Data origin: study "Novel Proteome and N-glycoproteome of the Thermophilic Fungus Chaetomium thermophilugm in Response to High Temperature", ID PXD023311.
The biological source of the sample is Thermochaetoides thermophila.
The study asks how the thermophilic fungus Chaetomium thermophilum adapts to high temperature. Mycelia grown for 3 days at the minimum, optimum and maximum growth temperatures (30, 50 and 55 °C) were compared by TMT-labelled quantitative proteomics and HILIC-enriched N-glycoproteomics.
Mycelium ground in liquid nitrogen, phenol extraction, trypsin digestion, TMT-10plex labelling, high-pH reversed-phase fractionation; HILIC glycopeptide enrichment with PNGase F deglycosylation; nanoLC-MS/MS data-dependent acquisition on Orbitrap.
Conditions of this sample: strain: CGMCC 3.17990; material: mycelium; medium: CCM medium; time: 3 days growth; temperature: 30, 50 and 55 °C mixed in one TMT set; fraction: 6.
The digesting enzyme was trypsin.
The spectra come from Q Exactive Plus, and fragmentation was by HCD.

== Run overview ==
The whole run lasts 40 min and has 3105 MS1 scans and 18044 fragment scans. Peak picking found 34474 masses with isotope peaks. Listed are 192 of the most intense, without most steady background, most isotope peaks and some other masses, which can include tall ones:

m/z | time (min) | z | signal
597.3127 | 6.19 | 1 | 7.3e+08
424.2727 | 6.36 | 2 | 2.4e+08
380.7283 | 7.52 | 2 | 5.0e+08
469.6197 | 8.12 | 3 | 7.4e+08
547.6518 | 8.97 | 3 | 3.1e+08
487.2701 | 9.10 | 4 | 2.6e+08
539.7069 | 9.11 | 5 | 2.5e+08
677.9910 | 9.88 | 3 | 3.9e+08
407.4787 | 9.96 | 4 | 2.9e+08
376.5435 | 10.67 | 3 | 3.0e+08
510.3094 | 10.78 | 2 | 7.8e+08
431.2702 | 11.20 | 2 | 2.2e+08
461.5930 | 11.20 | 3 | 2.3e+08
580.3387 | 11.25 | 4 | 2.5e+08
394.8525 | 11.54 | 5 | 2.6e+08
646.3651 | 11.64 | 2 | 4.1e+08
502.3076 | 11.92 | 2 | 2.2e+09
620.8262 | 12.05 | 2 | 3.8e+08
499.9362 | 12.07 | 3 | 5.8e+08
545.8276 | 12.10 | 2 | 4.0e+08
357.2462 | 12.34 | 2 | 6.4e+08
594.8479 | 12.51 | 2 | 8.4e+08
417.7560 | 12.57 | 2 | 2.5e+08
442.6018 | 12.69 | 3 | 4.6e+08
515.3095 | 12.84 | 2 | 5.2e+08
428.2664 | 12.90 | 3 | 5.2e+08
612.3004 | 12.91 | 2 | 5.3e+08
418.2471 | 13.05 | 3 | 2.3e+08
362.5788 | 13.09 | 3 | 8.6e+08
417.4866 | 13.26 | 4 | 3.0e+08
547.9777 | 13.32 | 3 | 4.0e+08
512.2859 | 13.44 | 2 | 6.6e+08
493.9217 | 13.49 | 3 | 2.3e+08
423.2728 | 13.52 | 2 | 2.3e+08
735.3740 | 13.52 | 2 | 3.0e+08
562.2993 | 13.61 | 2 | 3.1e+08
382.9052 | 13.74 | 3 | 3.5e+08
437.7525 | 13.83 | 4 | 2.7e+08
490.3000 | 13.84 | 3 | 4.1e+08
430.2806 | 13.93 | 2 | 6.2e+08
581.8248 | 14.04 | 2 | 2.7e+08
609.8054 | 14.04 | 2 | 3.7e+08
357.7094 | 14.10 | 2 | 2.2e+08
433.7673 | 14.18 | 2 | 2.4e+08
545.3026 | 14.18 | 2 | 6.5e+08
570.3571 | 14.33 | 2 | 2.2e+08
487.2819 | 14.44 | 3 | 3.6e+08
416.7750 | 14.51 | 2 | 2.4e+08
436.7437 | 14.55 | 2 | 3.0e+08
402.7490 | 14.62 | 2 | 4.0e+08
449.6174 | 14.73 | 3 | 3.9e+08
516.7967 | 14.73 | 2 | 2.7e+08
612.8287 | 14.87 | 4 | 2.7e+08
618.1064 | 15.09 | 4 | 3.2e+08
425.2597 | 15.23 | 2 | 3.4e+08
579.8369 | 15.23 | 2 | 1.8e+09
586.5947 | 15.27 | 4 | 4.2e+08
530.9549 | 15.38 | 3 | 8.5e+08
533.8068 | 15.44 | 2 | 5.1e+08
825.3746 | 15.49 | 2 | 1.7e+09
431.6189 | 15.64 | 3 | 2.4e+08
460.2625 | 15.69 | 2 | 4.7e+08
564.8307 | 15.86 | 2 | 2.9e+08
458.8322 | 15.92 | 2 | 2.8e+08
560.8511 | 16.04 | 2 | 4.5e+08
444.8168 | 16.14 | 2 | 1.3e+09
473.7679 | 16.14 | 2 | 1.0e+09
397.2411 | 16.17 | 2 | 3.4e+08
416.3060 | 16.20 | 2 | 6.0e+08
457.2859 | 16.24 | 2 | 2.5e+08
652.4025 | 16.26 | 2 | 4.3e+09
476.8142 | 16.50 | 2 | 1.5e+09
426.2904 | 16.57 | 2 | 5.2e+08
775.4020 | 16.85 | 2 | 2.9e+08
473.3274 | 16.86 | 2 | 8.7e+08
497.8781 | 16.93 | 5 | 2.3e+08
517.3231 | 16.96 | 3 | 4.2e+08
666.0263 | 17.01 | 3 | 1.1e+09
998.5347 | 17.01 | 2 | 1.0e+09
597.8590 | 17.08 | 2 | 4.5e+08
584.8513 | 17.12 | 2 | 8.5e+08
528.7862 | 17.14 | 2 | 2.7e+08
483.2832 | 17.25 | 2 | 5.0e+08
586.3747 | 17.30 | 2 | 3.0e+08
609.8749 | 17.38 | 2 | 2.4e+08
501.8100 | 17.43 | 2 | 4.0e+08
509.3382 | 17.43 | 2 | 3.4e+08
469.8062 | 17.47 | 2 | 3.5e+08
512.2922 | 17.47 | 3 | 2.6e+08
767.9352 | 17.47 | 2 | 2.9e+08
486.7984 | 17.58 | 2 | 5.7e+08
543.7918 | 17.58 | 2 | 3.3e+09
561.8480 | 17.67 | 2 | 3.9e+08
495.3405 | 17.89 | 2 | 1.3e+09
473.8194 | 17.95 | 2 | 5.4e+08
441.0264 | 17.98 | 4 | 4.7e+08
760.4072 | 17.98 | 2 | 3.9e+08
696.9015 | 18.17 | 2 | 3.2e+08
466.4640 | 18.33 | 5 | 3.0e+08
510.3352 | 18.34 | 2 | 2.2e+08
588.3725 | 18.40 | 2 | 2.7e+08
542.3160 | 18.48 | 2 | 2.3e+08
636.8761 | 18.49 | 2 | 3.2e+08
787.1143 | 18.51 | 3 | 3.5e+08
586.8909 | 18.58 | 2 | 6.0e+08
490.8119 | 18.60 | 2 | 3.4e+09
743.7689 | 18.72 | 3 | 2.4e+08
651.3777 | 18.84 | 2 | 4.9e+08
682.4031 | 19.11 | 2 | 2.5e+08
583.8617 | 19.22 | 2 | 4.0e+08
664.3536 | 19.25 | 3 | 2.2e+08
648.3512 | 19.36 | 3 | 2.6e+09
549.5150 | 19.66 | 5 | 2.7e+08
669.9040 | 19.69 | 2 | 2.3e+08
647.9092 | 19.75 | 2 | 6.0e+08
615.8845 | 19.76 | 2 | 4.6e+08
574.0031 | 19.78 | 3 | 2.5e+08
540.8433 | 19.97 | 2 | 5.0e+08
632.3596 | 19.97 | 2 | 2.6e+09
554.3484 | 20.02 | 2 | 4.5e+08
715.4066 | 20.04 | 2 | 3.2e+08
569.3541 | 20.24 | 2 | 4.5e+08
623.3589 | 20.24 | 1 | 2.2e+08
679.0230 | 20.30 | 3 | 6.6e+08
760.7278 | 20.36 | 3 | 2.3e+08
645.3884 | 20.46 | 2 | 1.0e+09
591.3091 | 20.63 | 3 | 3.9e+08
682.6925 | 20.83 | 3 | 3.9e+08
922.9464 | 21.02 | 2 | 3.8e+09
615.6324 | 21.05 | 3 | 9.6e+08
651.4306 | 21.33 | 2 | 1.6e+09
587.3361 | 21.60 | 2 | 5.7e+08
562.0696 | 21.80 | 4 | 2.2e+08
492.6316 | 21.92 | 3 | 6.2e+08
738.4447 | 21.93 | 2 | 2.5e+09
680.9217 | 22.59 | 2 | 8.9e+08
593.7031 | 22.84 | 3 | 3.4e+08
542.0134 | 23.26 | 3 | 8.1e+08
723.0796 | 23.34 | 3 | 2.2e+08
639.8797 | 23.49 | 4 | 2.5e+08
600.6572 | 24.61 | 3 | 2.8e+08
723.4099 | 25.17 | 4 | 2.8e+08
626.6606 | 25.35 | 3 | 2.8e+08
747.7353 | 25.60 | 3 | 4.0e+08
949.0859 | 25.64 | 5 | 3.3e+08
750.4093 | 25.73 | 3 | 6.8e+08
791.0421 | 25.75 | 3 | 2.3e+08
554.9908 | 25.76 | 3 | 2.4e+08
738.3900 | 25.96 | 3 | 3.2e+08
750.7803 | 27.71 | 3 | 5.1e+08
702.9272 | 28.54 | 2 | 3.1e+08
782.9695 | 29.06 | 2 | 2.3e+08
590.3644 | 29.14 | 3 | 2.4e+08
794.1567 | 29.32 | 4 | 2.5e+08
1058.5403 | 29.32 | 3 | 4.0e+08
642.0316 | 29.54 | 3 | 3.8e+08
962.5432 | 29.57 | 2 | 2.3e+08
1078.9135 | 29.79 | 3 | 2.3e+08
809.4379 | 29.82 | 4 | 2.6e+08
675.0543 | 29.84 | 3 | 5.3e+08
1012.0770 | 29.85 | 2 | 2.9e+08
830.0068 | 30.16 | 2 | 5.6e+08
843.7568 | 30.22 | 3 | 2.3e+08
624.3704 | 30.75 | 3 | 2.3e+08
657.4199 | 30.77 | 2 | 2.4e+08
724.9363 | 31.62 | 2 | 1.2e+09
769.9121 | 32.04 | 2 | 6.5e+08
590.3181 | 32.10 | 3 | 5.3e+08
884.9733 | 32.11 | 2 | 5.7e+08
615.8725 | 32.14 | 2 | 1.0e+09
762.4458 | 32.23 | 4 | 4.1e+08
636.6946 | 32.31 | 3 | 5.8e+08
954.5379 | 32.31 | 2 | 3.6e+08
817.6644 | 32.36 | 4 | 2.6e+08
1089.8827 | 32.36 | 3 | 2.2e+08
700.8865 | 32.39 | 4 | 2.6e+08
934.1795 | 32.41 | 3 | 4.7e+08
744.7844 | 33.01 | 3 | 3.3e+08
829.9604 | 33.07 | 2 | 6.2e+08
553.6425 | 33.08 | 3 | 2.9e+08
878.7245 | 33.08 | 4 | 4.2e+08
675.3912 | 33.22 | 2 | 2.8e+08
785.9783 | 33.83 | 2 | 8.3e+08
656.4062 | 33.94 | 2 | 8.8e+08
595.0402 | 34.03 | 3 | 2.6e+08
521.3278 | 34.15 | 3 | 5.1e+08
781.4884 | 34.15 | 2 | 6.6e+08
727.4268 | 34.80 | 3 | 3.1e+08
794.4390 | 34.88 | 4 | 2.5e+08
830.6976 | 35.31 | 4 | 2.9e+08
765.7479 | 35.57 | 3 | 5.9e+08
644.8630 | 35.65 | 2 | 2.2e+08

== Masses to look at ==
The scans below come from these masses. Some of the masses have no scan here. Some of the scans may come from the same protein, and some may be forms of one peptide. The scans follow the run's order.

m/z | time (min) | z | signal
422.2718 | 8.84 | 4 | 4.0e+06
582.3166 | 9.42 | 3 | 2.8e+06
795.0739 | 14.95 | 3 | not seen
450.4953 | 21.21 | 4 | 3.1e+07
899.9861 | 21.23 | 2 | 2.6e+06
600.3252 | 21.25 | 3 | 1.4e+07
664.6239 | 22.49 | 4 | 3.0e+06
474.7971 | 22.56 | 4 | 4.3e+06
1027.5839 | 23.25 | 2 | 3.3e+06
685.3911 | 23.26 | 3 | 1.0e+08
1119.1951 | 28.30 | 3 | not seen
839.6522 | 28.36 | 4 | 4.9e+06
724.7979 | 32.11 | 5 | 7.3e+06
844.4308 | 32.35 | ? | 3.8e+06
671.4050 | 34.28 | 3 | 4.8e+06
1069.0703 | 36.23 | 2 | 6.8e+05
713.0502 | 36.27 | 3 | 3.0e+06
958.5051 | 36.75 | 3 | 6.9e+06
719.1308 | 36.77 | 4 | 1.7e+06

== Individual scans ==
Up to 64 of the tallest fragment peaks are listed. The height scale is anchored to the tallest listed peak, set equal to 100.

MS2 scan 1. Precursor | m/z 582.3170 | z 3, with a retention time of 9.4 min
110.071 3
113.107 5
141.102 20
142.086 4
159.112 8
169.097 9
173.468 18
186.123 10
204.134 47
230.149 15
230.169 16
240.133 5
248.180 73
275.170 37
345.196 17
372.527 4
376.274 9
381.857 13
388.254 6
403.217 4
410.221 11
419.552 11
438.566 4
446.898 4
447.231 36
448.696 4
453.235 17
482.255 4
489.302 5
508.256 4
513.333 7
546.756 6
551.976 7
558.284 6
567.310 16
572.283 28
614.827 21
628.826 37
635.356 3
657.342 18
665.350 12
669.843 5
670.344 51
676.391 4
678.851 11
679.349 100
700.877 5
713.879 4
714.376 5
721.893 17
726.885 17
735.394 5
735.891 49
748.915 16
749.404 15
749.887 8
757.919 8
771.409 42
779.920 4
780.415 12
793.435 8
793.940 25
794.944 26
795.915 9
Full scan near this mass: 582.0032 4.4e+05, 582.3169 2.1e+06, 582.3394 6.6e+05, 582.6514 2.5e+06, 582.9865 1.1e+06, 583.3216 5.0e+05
Candidates, best first: no peptide assigned

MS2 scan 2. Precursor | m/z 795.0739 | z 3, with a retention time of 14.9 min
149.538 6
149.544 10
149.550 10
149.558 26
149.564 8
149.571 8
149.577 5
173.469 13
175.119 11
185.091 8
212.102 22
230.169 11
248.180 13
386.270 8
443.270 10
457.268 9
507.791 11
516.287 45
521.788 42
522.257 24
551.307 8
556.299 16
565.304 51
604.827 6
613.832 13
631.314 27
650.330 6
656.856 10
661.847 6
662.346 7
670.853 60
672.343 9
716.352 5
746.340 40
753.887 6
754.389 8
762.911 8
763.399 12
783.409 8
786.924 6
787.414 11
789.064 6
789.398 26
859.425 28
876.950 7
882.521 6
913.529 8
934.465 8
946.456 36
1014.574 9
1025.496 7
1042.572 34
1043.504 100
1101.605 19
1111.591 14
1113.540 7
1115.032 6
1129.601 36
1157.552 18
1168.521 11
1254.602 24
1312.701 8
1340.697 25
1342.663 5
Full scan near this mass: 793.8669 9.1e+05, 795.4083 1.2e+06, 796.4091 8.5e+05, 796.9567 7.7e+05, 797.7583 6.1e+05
Candidates, best first: {"[TMT6plex]-RPESTLESPNPSIDDGGLNR": "confident, 99%"}
Identified fragments: 175.119 y1 | 185.091 internal SP | 212.102 internal PN | 230.169 intact tag | 386.270 b1 | 457.268 b6^2 | 516.287 y5 | 521.788 b7^2 | 522.257 y10^2 | 556.299 b8-H2O^2 | 565.304 b8^2 | 604.827 b9-H2O^2 | 613.832 b9^2 | 631.314 y6 | 661.847 b10-H2O^2 | 662.346 b10-NH3^2 | 670.853 b10^2 | 746.340 y7 | 753.887 b12-H2O^2 | 754.389 b12-H2O^2 iso1 | 789.064 precursor-H2O^3 | 789.398 precursor-NH3^3 | 859.425 y8 | 876.950 b14^2 | 913.529 b6 | 934.465 b15^2 | 946.456 y9 | 1014.574 a7 | 1025.496 y10-H2O | 1042.572 b7 | 1043.504 y10 | 1101.605 a8 | 1111.591 b8-H2O | 1129.601 b8 | 1157.552 y11 | 1254.602 y12 | 1312.701 a10 | 1340.697 b10

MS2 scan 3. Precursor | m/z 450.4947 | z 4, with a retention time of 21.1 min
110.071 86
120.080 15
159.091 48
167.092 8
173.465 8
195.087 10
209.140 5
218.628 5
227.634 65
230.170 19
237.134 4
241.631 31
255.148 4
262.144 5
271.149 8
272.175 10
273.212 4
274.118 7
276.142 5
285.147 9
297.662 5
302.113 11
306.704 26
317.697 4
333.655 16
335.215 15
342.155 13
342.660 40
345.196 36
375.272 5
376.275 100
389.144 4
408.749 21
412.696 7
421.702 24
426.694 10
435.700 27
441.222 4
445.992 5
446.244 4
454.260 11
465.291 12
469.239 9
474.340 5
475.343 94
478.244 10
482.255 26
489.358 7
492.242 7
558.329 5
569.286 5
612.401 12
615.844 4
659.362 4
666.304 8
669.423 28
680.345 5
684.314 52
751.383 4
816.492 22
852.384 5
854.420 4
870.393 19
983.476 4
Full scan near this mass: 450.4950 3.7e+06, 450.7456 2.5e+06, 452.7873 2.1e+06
Candidates, best first: {"[TMT6plex]-DHSDWIFGHVK[TMT6plex]": "confident, 99%"}
Identified fragments: 110.071 immonium H | 120.080 immonium F | 159.091 immonium W | 167.092 internal GH-CO | 195.087 internal GH | 209.140 internal HV-CO | 230.170 intact tag | 237.134 internal HV | 241.631 b2^2 | 274.118 internal DW-CO | 276.142 b3-H2O^2 | 285.147 b3^2 | 302.113 internal DW | 306.704 y3^2 | 333.655 b4-H2O^2 | 335.215 y4^2 | 342.155 internal FGH | 342.660 b4^2 | 345.196 b1 | 376.275 y1 | 389.144 internal SDW | 408.749 y5^2 | 426.694 b5-H2O^2 | 435.700 b5^2 | 441.222 internal FGHV | 445.992 precursor-H2O^4 | 446.244 precursor-H2O^4 iso1 | 454.260 a2 | 465.291 y6^2 | 475.343 y2 | 482.255 b2 | 492.242 b6^2 | 558.329 y7^2 | 569.286 b3 | 612.401 y3 | 615.844 y8^2 | 659.362 y9^2 | 666.304 b4-H2O | 669.423 y4 | 684.314 b4 | 816.492 y5 | 852.384 b5-H2O | 870.393 b5 | 983.476 b6

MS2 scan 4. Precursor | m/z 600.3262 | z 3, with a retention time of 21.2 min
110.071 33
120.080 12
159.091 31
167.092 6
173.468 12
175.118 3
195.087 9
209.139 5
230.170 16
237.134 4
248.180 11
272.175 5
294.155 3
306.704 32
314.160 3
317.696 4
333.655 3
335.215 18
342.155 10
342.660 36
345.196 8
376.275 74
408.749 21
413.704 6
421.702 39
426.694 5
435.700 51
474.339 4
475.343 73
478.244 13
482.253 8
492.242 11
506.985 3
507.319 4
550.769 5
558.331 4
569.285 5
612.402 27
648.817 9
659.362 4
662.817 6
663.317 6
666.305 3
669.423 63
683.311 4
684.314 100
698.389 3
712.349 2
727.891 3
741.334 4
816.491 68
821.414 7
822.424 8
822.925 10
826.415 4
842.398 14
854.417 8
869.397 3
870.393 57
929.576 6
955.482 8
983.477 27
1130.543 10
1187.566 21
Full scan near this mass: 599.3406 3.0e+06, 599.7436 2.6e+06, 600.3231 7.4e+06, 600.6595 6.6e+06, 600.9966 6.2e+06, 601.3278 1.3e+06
Same neutral mass as scan 3, in a different charge state and at about the same time. The peaks in common include scan 3's y3, y3^2, y4, y4^2, y5, y5^2, y7^2 and y9^2.
Candidates, best first: {"[TMT6plex]-DHSDWIFGHVK[TMT6plex]": "confident, 99%"}
Identified fragments: 110.071 immonium H | 120.080 immonium F | 159.091 immonium W | 167.092 internal GH-CO | 195.087 internal GH | 209.139 internal HV-CO | 230.170 intact tag | 237.134 internal HV | 294.155 internal GHV | 306.704 y3^2 | 333.655 b4-H2O^2 | 335.215 y4^2 | 342.155 internal FGH | 342.660 b4^2 | 345.196 b1 | 376.275 y1 | 408.749 y5^2 | 426.694 b5-H2O^2 | 435.700 b5^2 | 475.343 y2 | 482.253 b2 | 492.242 b6^2 | 558.331 y7^2 | 569.285 b3 | 612.402 y3 | 659.362 y9^2 | 662.817 b9^2 | 663.317 b9^2 iso1 | 666.305 b4-H2O | 669.423 y4 | 684.314 b4 | 712.349 b10^2 | 727.891 y10^2 | 816.491 y5 | 842.398 a5 | 870.393 b5 | 929.576 y6 | 955.482 a6 | 983.477 b6 | 1130.543 b7 | 1187.566 b8

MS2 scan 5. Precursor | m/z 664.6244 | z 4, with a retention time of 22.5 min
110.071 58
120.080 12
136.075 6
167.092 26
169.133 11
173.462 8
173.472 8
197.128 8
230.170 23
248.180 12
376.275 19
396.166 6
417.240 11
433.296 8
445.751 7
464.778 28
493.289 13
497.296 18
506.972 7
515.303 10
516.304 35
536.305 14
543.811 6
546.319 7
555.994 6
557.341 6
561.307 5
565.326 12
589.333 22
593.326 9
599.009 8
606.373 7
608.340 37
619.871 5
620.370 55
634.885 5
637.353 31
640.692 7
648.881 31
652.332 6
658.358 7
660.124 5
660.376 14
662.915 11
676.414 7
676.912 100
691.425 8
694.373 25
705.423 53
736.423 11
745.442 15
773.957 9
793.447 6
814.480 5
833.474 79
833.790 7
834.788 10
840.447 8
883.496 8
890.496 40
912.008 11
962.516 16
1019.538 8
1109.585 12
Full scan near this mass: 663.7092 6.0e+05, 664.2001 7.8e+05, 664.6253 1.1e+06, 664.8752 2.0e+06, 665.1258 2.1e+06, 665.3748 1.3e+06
Candidates, best first: {"[TMT6plex]-EK[TMT6plex]PDTPLLH[Carbamidomethyl]FEPVTC[Carbamidomethyl]K[TMT6plex]": "tentative, 60%", "[TMT6plex]-EK[TMT6plex]PD[Carbamidomethyl]TPLLHFEPVTC[Carbamidomethyl]K[TMT6plex]": "doubtful, 5%", "something else": "doubtful, 35%"}
Identified fragments, taking the likeliest candidate: 110.071 immonium H | 120.080 immonium F | 169.133 internal PV-CO | 197.128 internal PV | 230.170 intact tag | 376.275 y1 | 417.240 y5^2 | 464.778 b4^2 | 515.303 b5^2 | 516.304 b9^3 | 536.305 y2 | 565.326 b10^3 | 608.340 b11^3 | 620.370 b7^2 | 637.353 y3 | 640.692 b12^3 | 652.332 y8^2 | 660.124 precursor-H2O^4 | 660.376 precursor-H2O^4 iso1 | 676.912 b8^2 | 736.423 y4 | 773.957 b9^2 | 833.474 y5 | 912.008 b11^2 | 962.516 y6 | 1109.585 y7

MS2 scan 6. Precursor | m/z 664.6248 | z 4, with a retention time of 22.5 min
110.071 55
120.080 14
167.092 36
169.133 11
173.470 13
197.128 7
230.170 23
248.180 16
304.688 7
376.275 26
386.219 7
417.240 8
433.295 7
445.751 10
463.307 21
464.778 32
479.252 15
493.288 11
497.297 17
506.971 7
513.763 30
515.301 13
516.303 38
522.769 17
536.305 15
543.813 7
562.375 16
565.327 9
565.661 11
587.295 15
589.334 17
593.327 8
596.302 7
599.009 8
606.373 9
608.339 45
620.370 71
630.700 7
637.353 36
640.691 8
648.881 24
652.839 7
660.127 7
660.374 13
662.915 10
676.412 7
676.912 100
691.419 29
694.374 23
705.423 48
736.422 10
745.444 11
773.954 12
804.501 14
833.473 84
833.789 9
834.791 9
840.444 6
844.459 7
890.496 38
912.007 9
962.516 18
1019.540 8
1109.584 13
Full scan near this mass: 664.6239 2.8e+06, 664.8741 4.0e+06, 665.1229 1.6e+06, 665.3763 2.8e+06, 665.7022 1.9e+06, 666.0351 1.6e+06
Candidates, best first: {"[TMT6plex]-EK[TMT6plex]PDTPLLH[Carbamidomethyl]FEPVTC[Carbamidomethyl]K[TMT6plex]": "tentative, 55%", "[TMT6plex]-EK[TMT6plex]PD[Carbamidomethyl]TPLLHFEPVTC[Carbamidomethyl]K[TMT6plex]": "doubtful, 5%", "[TMT6plex]-E[Carbamidomethyl]K[TMT6plex]PDTPLLHFEPVTC[Carbamidomethyl]K[TMT6plex]": "doubtful, 5%", "something else": "doubtful, 35%"}
Identified fragments, taking the likeliest candidate: 110.071 immonium H | 120.080 immonium F | 169.133 internal PV-CO | 197.128 internal PV | 230.170 intact tag | 376.275 y1 | 417.240 y5^2 | 464.778 b4^2 | 515.301 b5^2 | 516.303 b9^3 | 536.305 y2 | 565.327 b10^3 | 565.661 b10^3 iso1 | 608.339 b11^3 | 620.370 b7^2 | 637.353 y3 | 640.691 b12^3 | 660.127 precursor-H2O^4 | 660.374 precursor-H2O^4 iso1 | 676.912 b8^2 | 736.422 y4 | 773.954 b9^2 | 833.473 y5 | 912.007 b11^2 | 962.516 y6 | 1109.584 y7

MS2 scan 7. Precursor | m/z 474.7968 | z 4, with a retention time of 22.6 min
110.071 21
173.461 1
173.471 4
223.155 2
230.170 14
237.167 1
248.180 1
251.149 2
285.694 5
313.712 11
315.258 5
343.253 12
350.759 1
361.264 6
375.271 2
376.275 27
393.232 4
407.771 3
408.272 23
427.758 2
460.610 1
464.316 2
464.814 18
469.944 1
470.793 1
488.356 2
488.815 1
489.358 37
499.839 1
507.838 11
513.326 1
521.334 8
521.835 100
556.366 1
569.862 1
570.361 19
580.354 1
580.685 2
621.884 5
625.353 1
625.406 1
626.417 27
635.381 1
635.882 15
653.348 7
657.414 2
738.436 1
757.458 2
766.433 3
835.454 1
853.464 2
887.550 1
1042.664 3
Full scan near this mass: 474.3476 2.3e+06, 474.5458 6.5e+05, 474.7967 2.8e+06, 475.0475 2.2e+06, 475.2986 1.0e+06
Candidates, best first: {"[TMT6plex]-K[TMT6plex]LDLNPMHLK[TMT6plex]": "confident, 99%"}
Identified fragments: 110.071 immonium H | 223.155 internal HL-CO | 230.170 intact tag | 251.149 internal HL | 313.712 y3^2 | 350.759 b2^2 | 376.275 y1 | 408.272 b3^2 | 427.758 y5^2 | 464.814 b4^2 | 469.944 b8^3 | 489.358 y2 | 513.326 b5-NH3^2 | 521.835 b5^2 | 570.361 b6^2 | 626.417 y3 | 635.882 b7^2 | 757.458 y4 | 1042.664 b5

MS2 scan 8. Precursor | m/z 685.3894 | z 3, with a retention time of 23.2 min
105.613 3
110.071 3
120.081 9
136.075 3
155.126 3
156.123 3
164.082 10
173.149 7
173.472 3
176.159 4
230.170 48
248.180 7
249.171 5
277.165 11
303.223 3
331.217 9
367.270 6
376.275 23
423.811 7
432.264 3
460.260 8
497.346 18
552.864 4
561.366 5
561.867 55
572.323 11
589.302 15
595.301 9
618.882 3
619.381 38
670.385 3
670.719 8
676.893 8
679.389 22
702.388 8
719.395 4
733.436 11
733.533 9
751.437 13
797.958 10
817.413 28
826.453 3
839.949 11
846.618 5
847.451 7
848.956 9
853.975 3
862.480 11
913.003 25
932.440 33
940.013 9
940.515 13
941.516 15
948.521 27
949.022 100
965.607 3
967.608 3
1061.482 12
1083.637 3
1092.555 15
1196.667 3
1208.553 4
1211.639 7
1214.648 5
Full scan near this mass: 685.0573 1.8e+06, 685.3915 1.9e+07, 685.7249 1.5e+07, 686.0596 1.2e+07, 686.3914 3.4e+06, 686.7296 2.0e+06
Candidates, best first: {"[TMT6plex]-TEEIDDEFLK[TMT6plex]K[TMT6plex]": "confident, 99%"}
Identified fragments: 120.081 immonium F | 230.170 intact tag | 303.223 a1 | 331.217 b1 | 367.270 y2^2 | 376.275 y1 | 423.811 y3^2 | 432.264 a2 | 460.260 b2 | 497.346 y4^2 | 552.864 y5-H2O^2 | 561.867 y5^2 | 589.302 b3 | 619.381 y6^2 | 676.893 y7^2 | 679.389 precursor-H2O^3 | 702.388 b4 | 733.436 y8^2 | 733.533 y2 | 797.958 y9^2 | 817.413 b5 | 839.949 b10^2 | 846.618 y3 | 862.480 y10^2 | 932.440 b6 | 1061.482 b7 | 1208.553 b8

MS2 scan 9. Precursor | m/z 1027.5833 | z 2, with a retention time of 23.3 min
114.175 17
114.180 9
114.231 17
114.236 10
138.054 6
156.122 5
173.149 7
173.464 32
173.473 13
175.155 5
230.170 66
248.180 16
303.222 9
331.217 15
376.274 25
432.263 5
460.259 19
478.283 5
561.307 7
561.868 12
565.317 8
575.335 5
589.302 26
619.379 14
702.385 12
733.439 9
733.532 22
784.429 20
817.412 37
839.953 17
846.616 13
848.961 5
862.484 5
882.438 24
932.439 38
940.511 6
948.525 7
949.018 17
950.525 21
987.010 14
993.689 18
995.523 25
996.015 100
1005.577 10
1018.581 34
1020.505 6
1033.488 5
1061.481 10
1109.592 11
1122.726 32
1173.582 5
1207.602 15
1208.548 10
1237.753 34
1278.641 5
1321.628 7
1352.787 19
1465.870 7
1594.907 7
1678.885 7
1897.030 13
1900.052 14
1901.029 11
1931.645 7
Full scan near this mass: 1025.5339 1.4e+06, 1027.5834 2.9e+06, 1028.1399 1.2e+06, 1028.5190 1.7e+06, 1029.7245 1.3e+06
Same neutral mass as scan 8, at another charge and at about the same time. Shared peaks include that scan's b10^2, y1, y2, y3, y5^2, y6^2, y8^2 and y10^2.
Candidates, best first: {"[TMT6plex]-TEEIDDEFLK[TMT6plex]K[TMT6plex]": "confident, 99%"}
Identified fragments: 230.170 intact tag | 303.222 a1 | 331.217 b1 | 376.274 y1 | 432.263 a2 | 460.259 b2 | 561.307 a3 | 561.868 y5^2 | 589.302 b3 | 619.379 y6^2 | 702.385 b4 | 733.439 y8^2 | 733.532 y2 | 817.412 b5 | 839.953 b10^2 | 846.616 y3 | 862.484 y10^2 | 932.439 b6 | 993.689 y4 | 1018.581 precursor-H2O^2 | 1033.488 a7 | 1061.481 b7 | 1122.726 y5 | 1208.548 b8 | 1237.753 y6 | 1321.628 b9 | 1352.787 y7 | 1465.870 y8 | 1594.907 y9 | 1678.885 b10
Probably co-isolated: [TMT6plex]-TFSTTDLPDAPSIM[Oxidation]SAR, 2+, precursor 1028.02. Ions: 478.283 b2 | 565.317 b3 | 882.438 b6 | 995.523 b7 | 1207.602 b9 | 1278.641 b10

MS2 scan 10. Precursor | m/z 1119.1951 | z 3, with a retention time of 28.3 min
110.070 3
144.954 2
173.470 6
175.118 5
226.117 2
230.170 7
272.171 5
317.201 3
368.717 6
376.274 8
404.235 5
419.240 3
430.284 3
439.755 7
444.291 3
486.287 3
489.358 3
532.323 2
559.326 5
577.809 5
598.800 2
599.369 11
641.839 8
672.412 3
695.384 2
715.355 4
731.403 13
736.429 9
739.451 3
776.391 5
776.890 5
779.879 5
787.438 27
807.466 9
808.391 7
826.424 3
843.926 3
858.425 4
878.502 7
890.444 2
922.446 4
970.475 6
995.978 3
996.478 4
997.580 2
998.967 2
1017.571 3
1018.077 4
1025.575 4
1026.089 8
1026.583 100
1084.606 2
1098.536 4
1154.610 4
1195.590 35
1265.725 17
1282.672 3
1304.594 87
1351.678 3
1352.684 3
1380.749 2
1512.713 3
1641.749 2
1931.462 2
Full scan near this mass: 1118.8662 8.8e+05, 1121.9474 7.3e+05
Candidates, best first: {"[TMT6plex]-ANALHAAFEQM[Oxidation]EGVEC[Carbamidomethyl]GVPQGSMYLFPR via the M+1 peak": "confident, 99%"}
Identified fragments: 110.070 immonium H | 175.118 y1 | 230.170 intact tag | 272.171 y2 | 368.717 b5^2 | 404.235 b6^2 | 419.240 y3 | 439.755 b7^2 | 486.287 b3 | 532.323 y4 | 577.809 b9^2 | 599.369 b4 | 641.839 b10^2 | 695.384 y5 | 715.355 b11^2 | 736.429 b5 | 779.879 b12^2 | 807.466 b6 | 808.391 b13^2 | 826.424 y6 | 878.502 b7 | 922.446 b15^2 | 970.475 y8 | 997.580 a8 | 1025.575 b8 | 1026.583 b8 iso1 | 1098.536 y9 | 1154.610 b9 | 1195.590 y10 | 1282.672 b10 | 1351.678 y12 | 1352.684 y12 iso1

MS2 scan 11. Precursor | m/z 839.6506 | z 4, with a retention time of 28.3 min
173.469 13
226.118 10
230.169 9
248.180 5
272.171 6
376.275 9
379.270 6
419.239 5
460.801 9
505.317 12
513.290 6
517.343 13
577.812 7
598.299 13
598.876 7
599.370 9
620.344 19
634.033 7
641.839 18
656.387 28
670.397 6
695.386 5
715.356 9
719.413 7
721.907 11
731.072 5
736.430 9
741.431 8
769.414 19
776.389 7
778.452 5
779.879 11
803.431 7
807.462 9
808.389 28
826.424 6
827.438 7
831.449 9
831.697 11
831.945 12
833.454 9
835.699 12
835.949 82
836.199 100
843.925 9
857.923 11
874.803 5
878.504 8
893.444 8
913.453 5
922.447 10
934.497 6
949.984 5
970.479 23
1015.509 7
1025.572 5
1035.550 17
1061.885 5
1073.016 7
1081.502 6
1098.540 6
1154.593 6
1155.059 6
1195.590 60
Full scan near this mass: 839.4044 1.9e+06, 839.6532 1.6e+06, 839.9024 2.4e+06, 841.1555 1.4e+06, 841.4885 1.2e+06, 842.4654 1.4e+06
Candidates, best first: {"[TMT6plex]-ANALHAAFEQM[Oxidation]EGVEC[Carbamidomethyl]GVPQGSMYLFPR via the M+1 peak": "confident, 99%"}
Identified fragments: 230.169 intact tag | 272.171 y2 | 419.239 y3 | 513.290 b8^2 | 577.812 b9^2 | 598.299 y10^2 | 599.370 b4 | 641.839 b10^2 | 695.386 y5 | 715.356 b11^2 | 736.430 b5 | 779.879 b12^2 | 807.462 b6 | 808.389 b13^2 | 826.424 y6 | 857.923 b14^2 | 878.504 b7 | 913.453 y7 | 922.447 b15^2 | 970.479 y8 | 1025.572 b8 | 1081.502 y9-NH3 | 1098.540 y9 | 1195.590 y10

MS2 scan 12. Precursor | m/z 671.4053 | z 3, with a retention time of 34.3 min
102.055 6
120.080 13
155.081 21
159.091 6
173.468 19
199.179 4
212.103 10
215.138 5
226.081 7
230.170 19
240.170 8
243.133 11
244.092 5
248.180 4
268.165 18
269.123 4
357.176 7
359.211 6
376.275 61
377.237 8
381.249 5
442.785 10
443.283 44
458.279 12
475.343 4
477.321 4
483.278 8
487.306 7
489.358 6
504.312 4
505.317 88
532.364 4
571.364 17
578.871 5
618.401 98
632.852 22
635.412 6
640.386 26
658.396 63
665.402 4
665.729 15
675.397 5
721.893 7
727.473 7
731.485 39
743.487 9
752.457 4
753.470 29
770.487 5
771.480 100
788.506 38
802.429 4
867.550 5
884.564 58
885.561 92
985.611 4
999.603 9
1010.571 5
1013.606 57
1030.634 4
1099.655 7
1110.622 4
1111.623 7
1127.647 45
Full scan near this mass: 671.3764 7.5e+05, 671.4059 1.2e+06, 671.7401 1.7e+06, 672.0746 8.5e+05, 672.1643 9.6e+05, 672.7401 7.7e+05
Candidates, best first: {"[TMT6plex]-Q[Deamidated]VLSILENPGLLEK[TMT6plex]": "confident, 99%"}
Identified fragments: 102.055 immonium E | 155.081 internal PG | 212.103 internal NP | 215.138 internal LE-CO | 226.081 internal EN-H2O | 230.170 intact tag | 243.133 internal LE | 244.092 internal EN | 268.165 internal PGL | 269.123 internal NPG | 357.176 internal LEN | 359.211 b1 | 376.275 y1 | 381.249 internal PGLL | 443.283 y6^2 | 458.279 b2 | 487.306 y2-H2O | 505.317 y2 | 571.364 b3 | 618.401 y3 | 640.386 b4-H2O | 658.396 b4 | 665.402 precursor-H2O^3 | 665.729 precursor-NH3^3 | 731.485 y4 | 743.487 a5 | 753.470 b5-H2O | 771.480 b5 | 788.506 y5 | 884.564 b6 | 885.561 y6 | 985.611 a7 | 999.603 y7 | 1013.606 b7 | 1099.655 a8 | 1110.622 b8-NH3 | 1111.623 y8-NH3 | 1127.647 b8

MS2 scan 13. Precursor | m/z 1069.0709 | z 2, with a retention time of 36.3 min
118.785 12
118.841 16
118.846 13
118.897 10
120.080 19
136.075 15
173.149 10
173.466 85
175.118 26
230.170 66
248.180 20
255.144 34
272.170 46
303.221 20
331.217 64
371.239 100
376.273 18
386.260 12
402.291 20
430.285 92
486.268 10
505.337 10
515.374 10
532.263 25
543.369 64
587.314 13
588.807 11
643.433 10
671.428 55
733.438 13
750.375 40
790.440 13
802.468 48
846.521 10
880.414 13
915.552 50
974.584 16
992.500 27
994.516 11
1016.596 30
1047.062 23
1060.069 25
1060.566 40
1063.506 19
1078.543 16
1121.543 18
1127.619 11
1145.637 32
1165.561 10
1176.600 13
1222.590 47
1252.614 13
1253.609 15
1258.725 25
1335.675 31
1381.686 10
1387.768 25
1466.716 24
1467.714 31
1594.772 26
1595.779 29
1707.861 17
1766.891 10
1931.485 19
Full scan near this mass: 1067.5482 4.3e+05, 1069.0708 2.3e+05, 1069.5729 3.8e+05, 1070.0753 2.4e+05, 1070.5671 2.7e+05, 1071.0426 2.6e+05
Candidates, best first: {"[TMT6plex]-TVIQMLTELEYTDVPR": "confident, 99%"}
Identified fragments: 136.075 immonium Y | 175.118 y1 | 230.170 intact tag | 255.144 y2-NH3 | 272.170 y2 | 303.221 a1 | 331.217 b1 | 371.239 y3 | 402.291 a2 | 430.285 b2 | 486.268 y4 | 515.374 a3 | 543.369 b3 | 587.314 y5 | 643.433 a4 | 671.428 b4 | 750.375 y6 | 802.468 b5 | 915.552 b6 | 992.500 y8 | 1016.596 b7 | 1060.069 precursor-H2O^2 | 1060.566 precursor-NH3^2 | 1121.543 y9 | 1127.619 b8-H2O | 1145.637 b8 | 1222.590 y10 | 1258.725 b9 | 1335.675 y11 | 1387.768 b10 | 1466.716 y12 | 1467.714 y12 iso1 | 1594.772 y13 | 1595.779 y13 iso1 | 1707.861 y14 | 1766.891 b13

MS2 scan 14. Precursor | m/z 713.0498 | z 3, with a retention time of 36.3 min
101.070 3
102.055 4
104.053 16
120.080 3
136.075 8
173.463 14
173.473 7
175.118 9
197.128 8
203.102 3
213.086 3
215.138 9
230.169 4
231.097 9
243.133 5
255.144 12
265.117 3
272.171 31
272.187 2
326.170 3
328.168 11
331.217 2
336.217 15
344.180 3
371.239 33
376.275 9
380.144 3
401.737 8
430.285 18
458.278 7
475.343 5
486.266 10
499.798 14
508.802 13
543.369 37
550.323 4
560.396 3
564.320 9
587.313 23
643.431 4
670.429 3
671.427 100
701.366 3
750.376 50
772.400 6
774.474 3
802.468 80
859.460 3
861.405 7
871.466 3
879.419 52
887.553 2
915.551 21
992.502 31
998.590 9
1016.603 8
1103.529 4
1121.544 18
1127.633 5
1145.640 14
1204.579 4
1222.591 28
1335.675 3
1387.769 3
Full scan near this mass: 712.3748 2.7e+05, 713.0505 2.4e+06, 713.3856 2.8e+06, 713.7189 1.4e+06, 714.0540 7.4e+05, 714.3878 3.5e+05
Same neutral mass as scan 13, at another charge and at about the same time. Recurring here: scan 13's y3, y4, y5, y6, y8, y9, y10 and y11.
Candidates, best first: {"[TMT6plex]-TVIQMLTELEYTDVPR": "confident, 99%"}
Identified fragments: 101.070 immonium Q | 102.055 immonium E | 104.053 immonium M | 136.075 immonium Y | 175.118 y1 | 197.128 internal VP | 203.102 internal TE-CO | 213.086 internal TE-H2O | 215.138 internal LT | 230.169 intact tag | 231.097 internal TE | 243.133 internal EL | 255.144 y2-NH3 | 265.117 internal YT | 272.171 y2 | 326.170 internal LTE-H2O | 331.217 b1 | 344.180 internal LTE | 371.239 y3 | 380.144 internal YTD | 430.285 b2 | 486.266 y4 | 543.369 b3 | 587.313 y5 | 643.431 a4 | 671.427 b4 | 750.376 y6 | 774.474 a5 | 802.468 b5 | 861.405 y7-H2O | 879.419 y7 | 887.553 a6 | 915.551 b6 | 992.502 y8 | 998.590 b7-H2O | 1016.603 b7 | 1103.529 y9-H2O | 1121.544 y9 | 1127.633 b8-H2O | 1145.640 b8 | 1204.579 y10-H2O | 1222.591 y10 | 1335.675 y11 | 1387.769 b10

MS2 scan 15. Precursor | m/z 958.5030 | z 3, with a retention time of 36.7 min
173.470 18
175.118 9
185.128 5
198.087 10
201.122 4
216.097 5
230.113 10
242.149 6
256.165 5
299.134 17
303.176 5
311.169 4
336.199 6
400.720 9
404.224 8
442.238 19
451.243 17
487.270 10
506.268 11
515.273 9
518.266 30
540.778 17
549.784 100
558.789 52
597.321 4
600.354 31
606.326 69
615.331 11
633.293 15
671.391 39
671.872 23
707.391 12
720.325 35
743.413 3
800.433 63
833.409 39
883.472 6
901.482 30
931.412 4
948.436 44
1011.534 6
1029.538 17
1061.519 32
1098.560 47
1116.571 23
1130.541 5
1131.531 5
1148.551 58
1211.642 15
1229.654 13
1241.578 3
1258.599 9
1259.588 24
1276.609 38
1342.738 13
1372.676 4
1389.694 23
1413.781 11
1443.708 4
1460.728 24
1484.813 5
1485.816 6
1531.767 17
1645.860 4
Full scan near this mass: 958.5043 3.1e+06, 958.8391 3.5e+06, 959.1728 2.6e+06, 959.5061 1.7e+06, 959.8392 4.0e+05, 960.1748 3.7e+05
Candidates, best first: {"[TMT6plex]-DAALAETQSLLAALQSLDLSDNTQR": "confident, 99%"}
Identified fragments: 175.118 y1 | 185.128 internal AL | 198.087 internal QS-H2O | 201.122 internal SL | 216.097 internal QS | 230.113 internal TQ | 242.149 internal LQ | 256.165 internal AAL | 303.176 y2 | 404.224 y3 | 487.270 b3 | 518.266 y4 | 600.354 b4 | 633.293 y5 | 671.391 b5 | 720.325 y6 | 800.433 b6 | 833.409 y7 | 883.472 b7-H2O | 901.482 b7 | 931.412 y8-NH3 | 948.436 y8 | 1011.534 b8-H2O | 1029.538 b8 | 1061.519 y9 | 1098.560 b9-H2O | 1116.571 b9 | 1130.541 y10-H2O | 1131.531 y10-NH3 | 1148.551 y10 | 1211.642 b10-H2O | 1229.654 b10 | 1258.599 y11-H2O | 1259.588 y11-NH3 | 1276.609 y11 | 1342.738 b11 | 1372.676 y12-NH3 | 1389.694 y12 | 1413.781 b12 | 1443.708 y13-NH3 | 1460.728 y13 | 1484.813 b13 | 1485.816 b13 iso1 | 1531.767 y14

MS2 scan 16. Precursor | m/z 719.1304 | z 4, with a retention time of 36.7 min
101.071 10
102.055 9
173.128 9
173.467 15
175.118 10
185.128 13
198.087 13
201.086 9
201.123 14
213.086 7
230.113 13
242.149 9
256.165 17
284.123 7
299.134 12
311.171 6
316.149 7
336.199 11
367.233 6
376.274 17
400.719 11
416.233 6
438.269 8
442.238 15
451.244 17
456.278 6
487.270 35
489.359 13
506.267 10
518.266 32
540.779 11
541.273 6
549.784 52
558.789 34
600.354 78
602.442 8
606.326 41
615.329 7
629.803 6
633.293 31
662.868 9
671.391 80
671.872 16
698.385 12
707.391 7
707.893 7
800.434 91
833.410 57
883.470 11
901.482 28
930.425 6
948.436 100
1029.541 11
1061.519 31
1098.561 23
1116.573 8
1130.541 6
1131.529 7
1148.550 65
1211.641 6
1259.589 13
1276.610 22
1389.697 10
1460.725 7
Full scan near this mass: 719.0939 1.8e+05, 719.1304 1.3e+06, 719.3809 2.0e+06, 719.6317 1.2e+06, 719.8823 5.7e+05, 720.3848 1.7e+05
Same neutral mass as scan 15, in a different charge state and at about the same time. The peaks in common include scan 15's y5, y7, y8, y9, y10, y11, y12 and y13.
Candidates, best first: {"[TMT6plex]-DAALAETQSLLAALQSLDLSDNTQR": "confident, 99%"}
Identified fragments: 101.071 immonium Q | 102.055 immonium E | 173.128 internal SL-CO | 175.118 y1 | 185.128 internal AL | 201.086 internal AE | 201.123 internal SL | 230.113 internal TQ | 242.149 internal LQ | 256.165 internal AAL | 316.149 internal SLD | 416.233 b2 | 487.270 b3 | 518.266 y4 | 600.354 b4 | 629.803 y11-H2O^2 | 633.293 y5 | 671.391 b5 | 800.434 b6 | 833.410 y7 | 883.470 b7-H2O | 901.482 b7 | 930.425 y8-H2O | 948.436 y8 | 1029.541 b8 | 1061.519 y9 | 1098.561 b9-H2O | 1116.573 b9 | 1130.541 y10-H2O | 1131.529 y10-NH3 | 1148.550 y10 | 1211.641 b10-H2O | 1259.589 y11-NH3 | 1276.610 y11 | 1389.697 y12 | 1460.725 y13

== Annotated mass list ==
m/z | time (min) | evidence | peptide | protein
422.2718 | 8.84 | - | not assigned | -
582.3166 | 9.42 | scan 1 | not assigned | -
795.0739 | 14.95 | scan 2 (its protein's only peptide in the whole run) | [TMT6plex]-RPESTLESPNPSIDDGGLNR | Uncharacterized protein (G0S0C0) (rests on one peptide)
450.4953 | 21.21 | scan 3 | [TMT6plex]-DHSDWIFGHVK[TMT6plex] | Lipocalin-like domain-containing protein (G0SDY3)
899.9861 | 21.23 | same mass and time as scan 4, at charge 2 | [TMT6plex]-DHSDWIFGHVK[TMT6plex] | Lipocalin-like domain-containing protein (G0SDY3)
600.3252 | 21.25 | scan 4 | [TMT6plex]-DHSDWIFGHVK[TMT6plex] | Lipocalin-like domain-containing protein (G0SDY3)
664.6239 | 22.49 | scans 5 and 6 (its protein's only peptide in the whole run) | [TMT6plex]-EK[TMT6plex]PDTPLLH[Carbamidomethyl]FEPVTC[Carbamidomethyl]K[TMT6plex] (uncertain) | Protein transport protein SEC23 (G0SGH7), if the peptide is right (rests on one peptide)
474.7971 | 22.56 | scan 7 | [TMT6plex]-K[TMT6plex]LDLNPMHLK[TMT6plex] | Serine/threonine-protein kinase TOR (G0S9M0)
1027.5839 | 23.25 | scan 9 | [TMT6plex]-TEEIDDEFLK[TMT6plex]K[TMT6plex] | Lipocalin-like domain-containing protein (G0SDY3)
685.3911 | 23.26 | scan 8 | [TMT6plex]-TEEIDDEFLK[TMT6plex]K[TMT6plex] | Lipocalin-like domain-containing protein (G0SDY3)
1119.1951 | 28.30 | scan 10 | [TMT6plex]-ANALHAAFEQM[Oxidation]EGVEC[Carbamidomethyl]GVPQGSMYLFPR via the M+1 peak | Glutamate pyruvate transaminase (G0S8Z8)
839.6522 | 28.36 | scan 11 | [TMT6plex]-ANALHAAFEQM[Oxidation]EGVEC[Carbamidomethyl]GVPQGSMYLFPR via the M+1 peak | Glutamate pyruvate transaminase (G0S8Z8)
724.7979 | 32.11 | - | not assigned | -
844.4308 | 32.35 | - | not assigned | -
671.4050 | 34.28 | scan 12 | [TMT6plex]-Q[Deamidated]VLSILENPGLLEK[TMT6plex] | Glutamate pyruvate transaminase (G0S8Z8)
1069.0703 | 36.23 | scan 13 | [TMT6plex]-TVIQMLTELEYTDVPR | Serine/threonine-protein kinase TOR (G0S9M0)
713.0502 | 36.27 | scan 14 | [TMT6plex]-TVIQMLTELEYTDVPR | Serine/threonine-protein kinase TOR (G0S9M0)
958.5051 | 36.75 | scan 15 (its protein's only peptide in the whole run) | [TMT6plex]-DAALAETQSLLAALQSLDLSDNTQR | O-methyltransferase-like protein (G0S8Q5) (rests on one peptide)
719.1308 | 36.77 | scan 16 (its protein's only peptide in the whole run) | [TMT6plex]-DAALAETQSLLAALQSLDLSDNTQR | O-methyltransferase-like protein (G0S8Q5) (rests on one peptide)

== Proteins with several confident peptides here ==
- Scans 3, 4, 8 and 9: 2 peptides of Lipocalin-like domain-containing protein (CTHT_0053430, G0SDY3, Chaetomium thermophilum). These scans cover residues 118-128 and 136-146 of its 217 residues.
- Scans 7, 13 and 14: 2 peptides of Serine/threonine-protein kinase TOR (CTHT_0046380, G0S9M0, Chaetomium thermophilum). These scans cover residues 622-637 and 1123-1132 of its 2440 residues.
- Scans 10, 11 and 12: 2 peptides of Glutamate pyruvate transaminase (CTHT_0044020, G0S8Z8, Chaetomium thermophilum). These scans cover residues 75-88 and 384-411 of its 488 residues.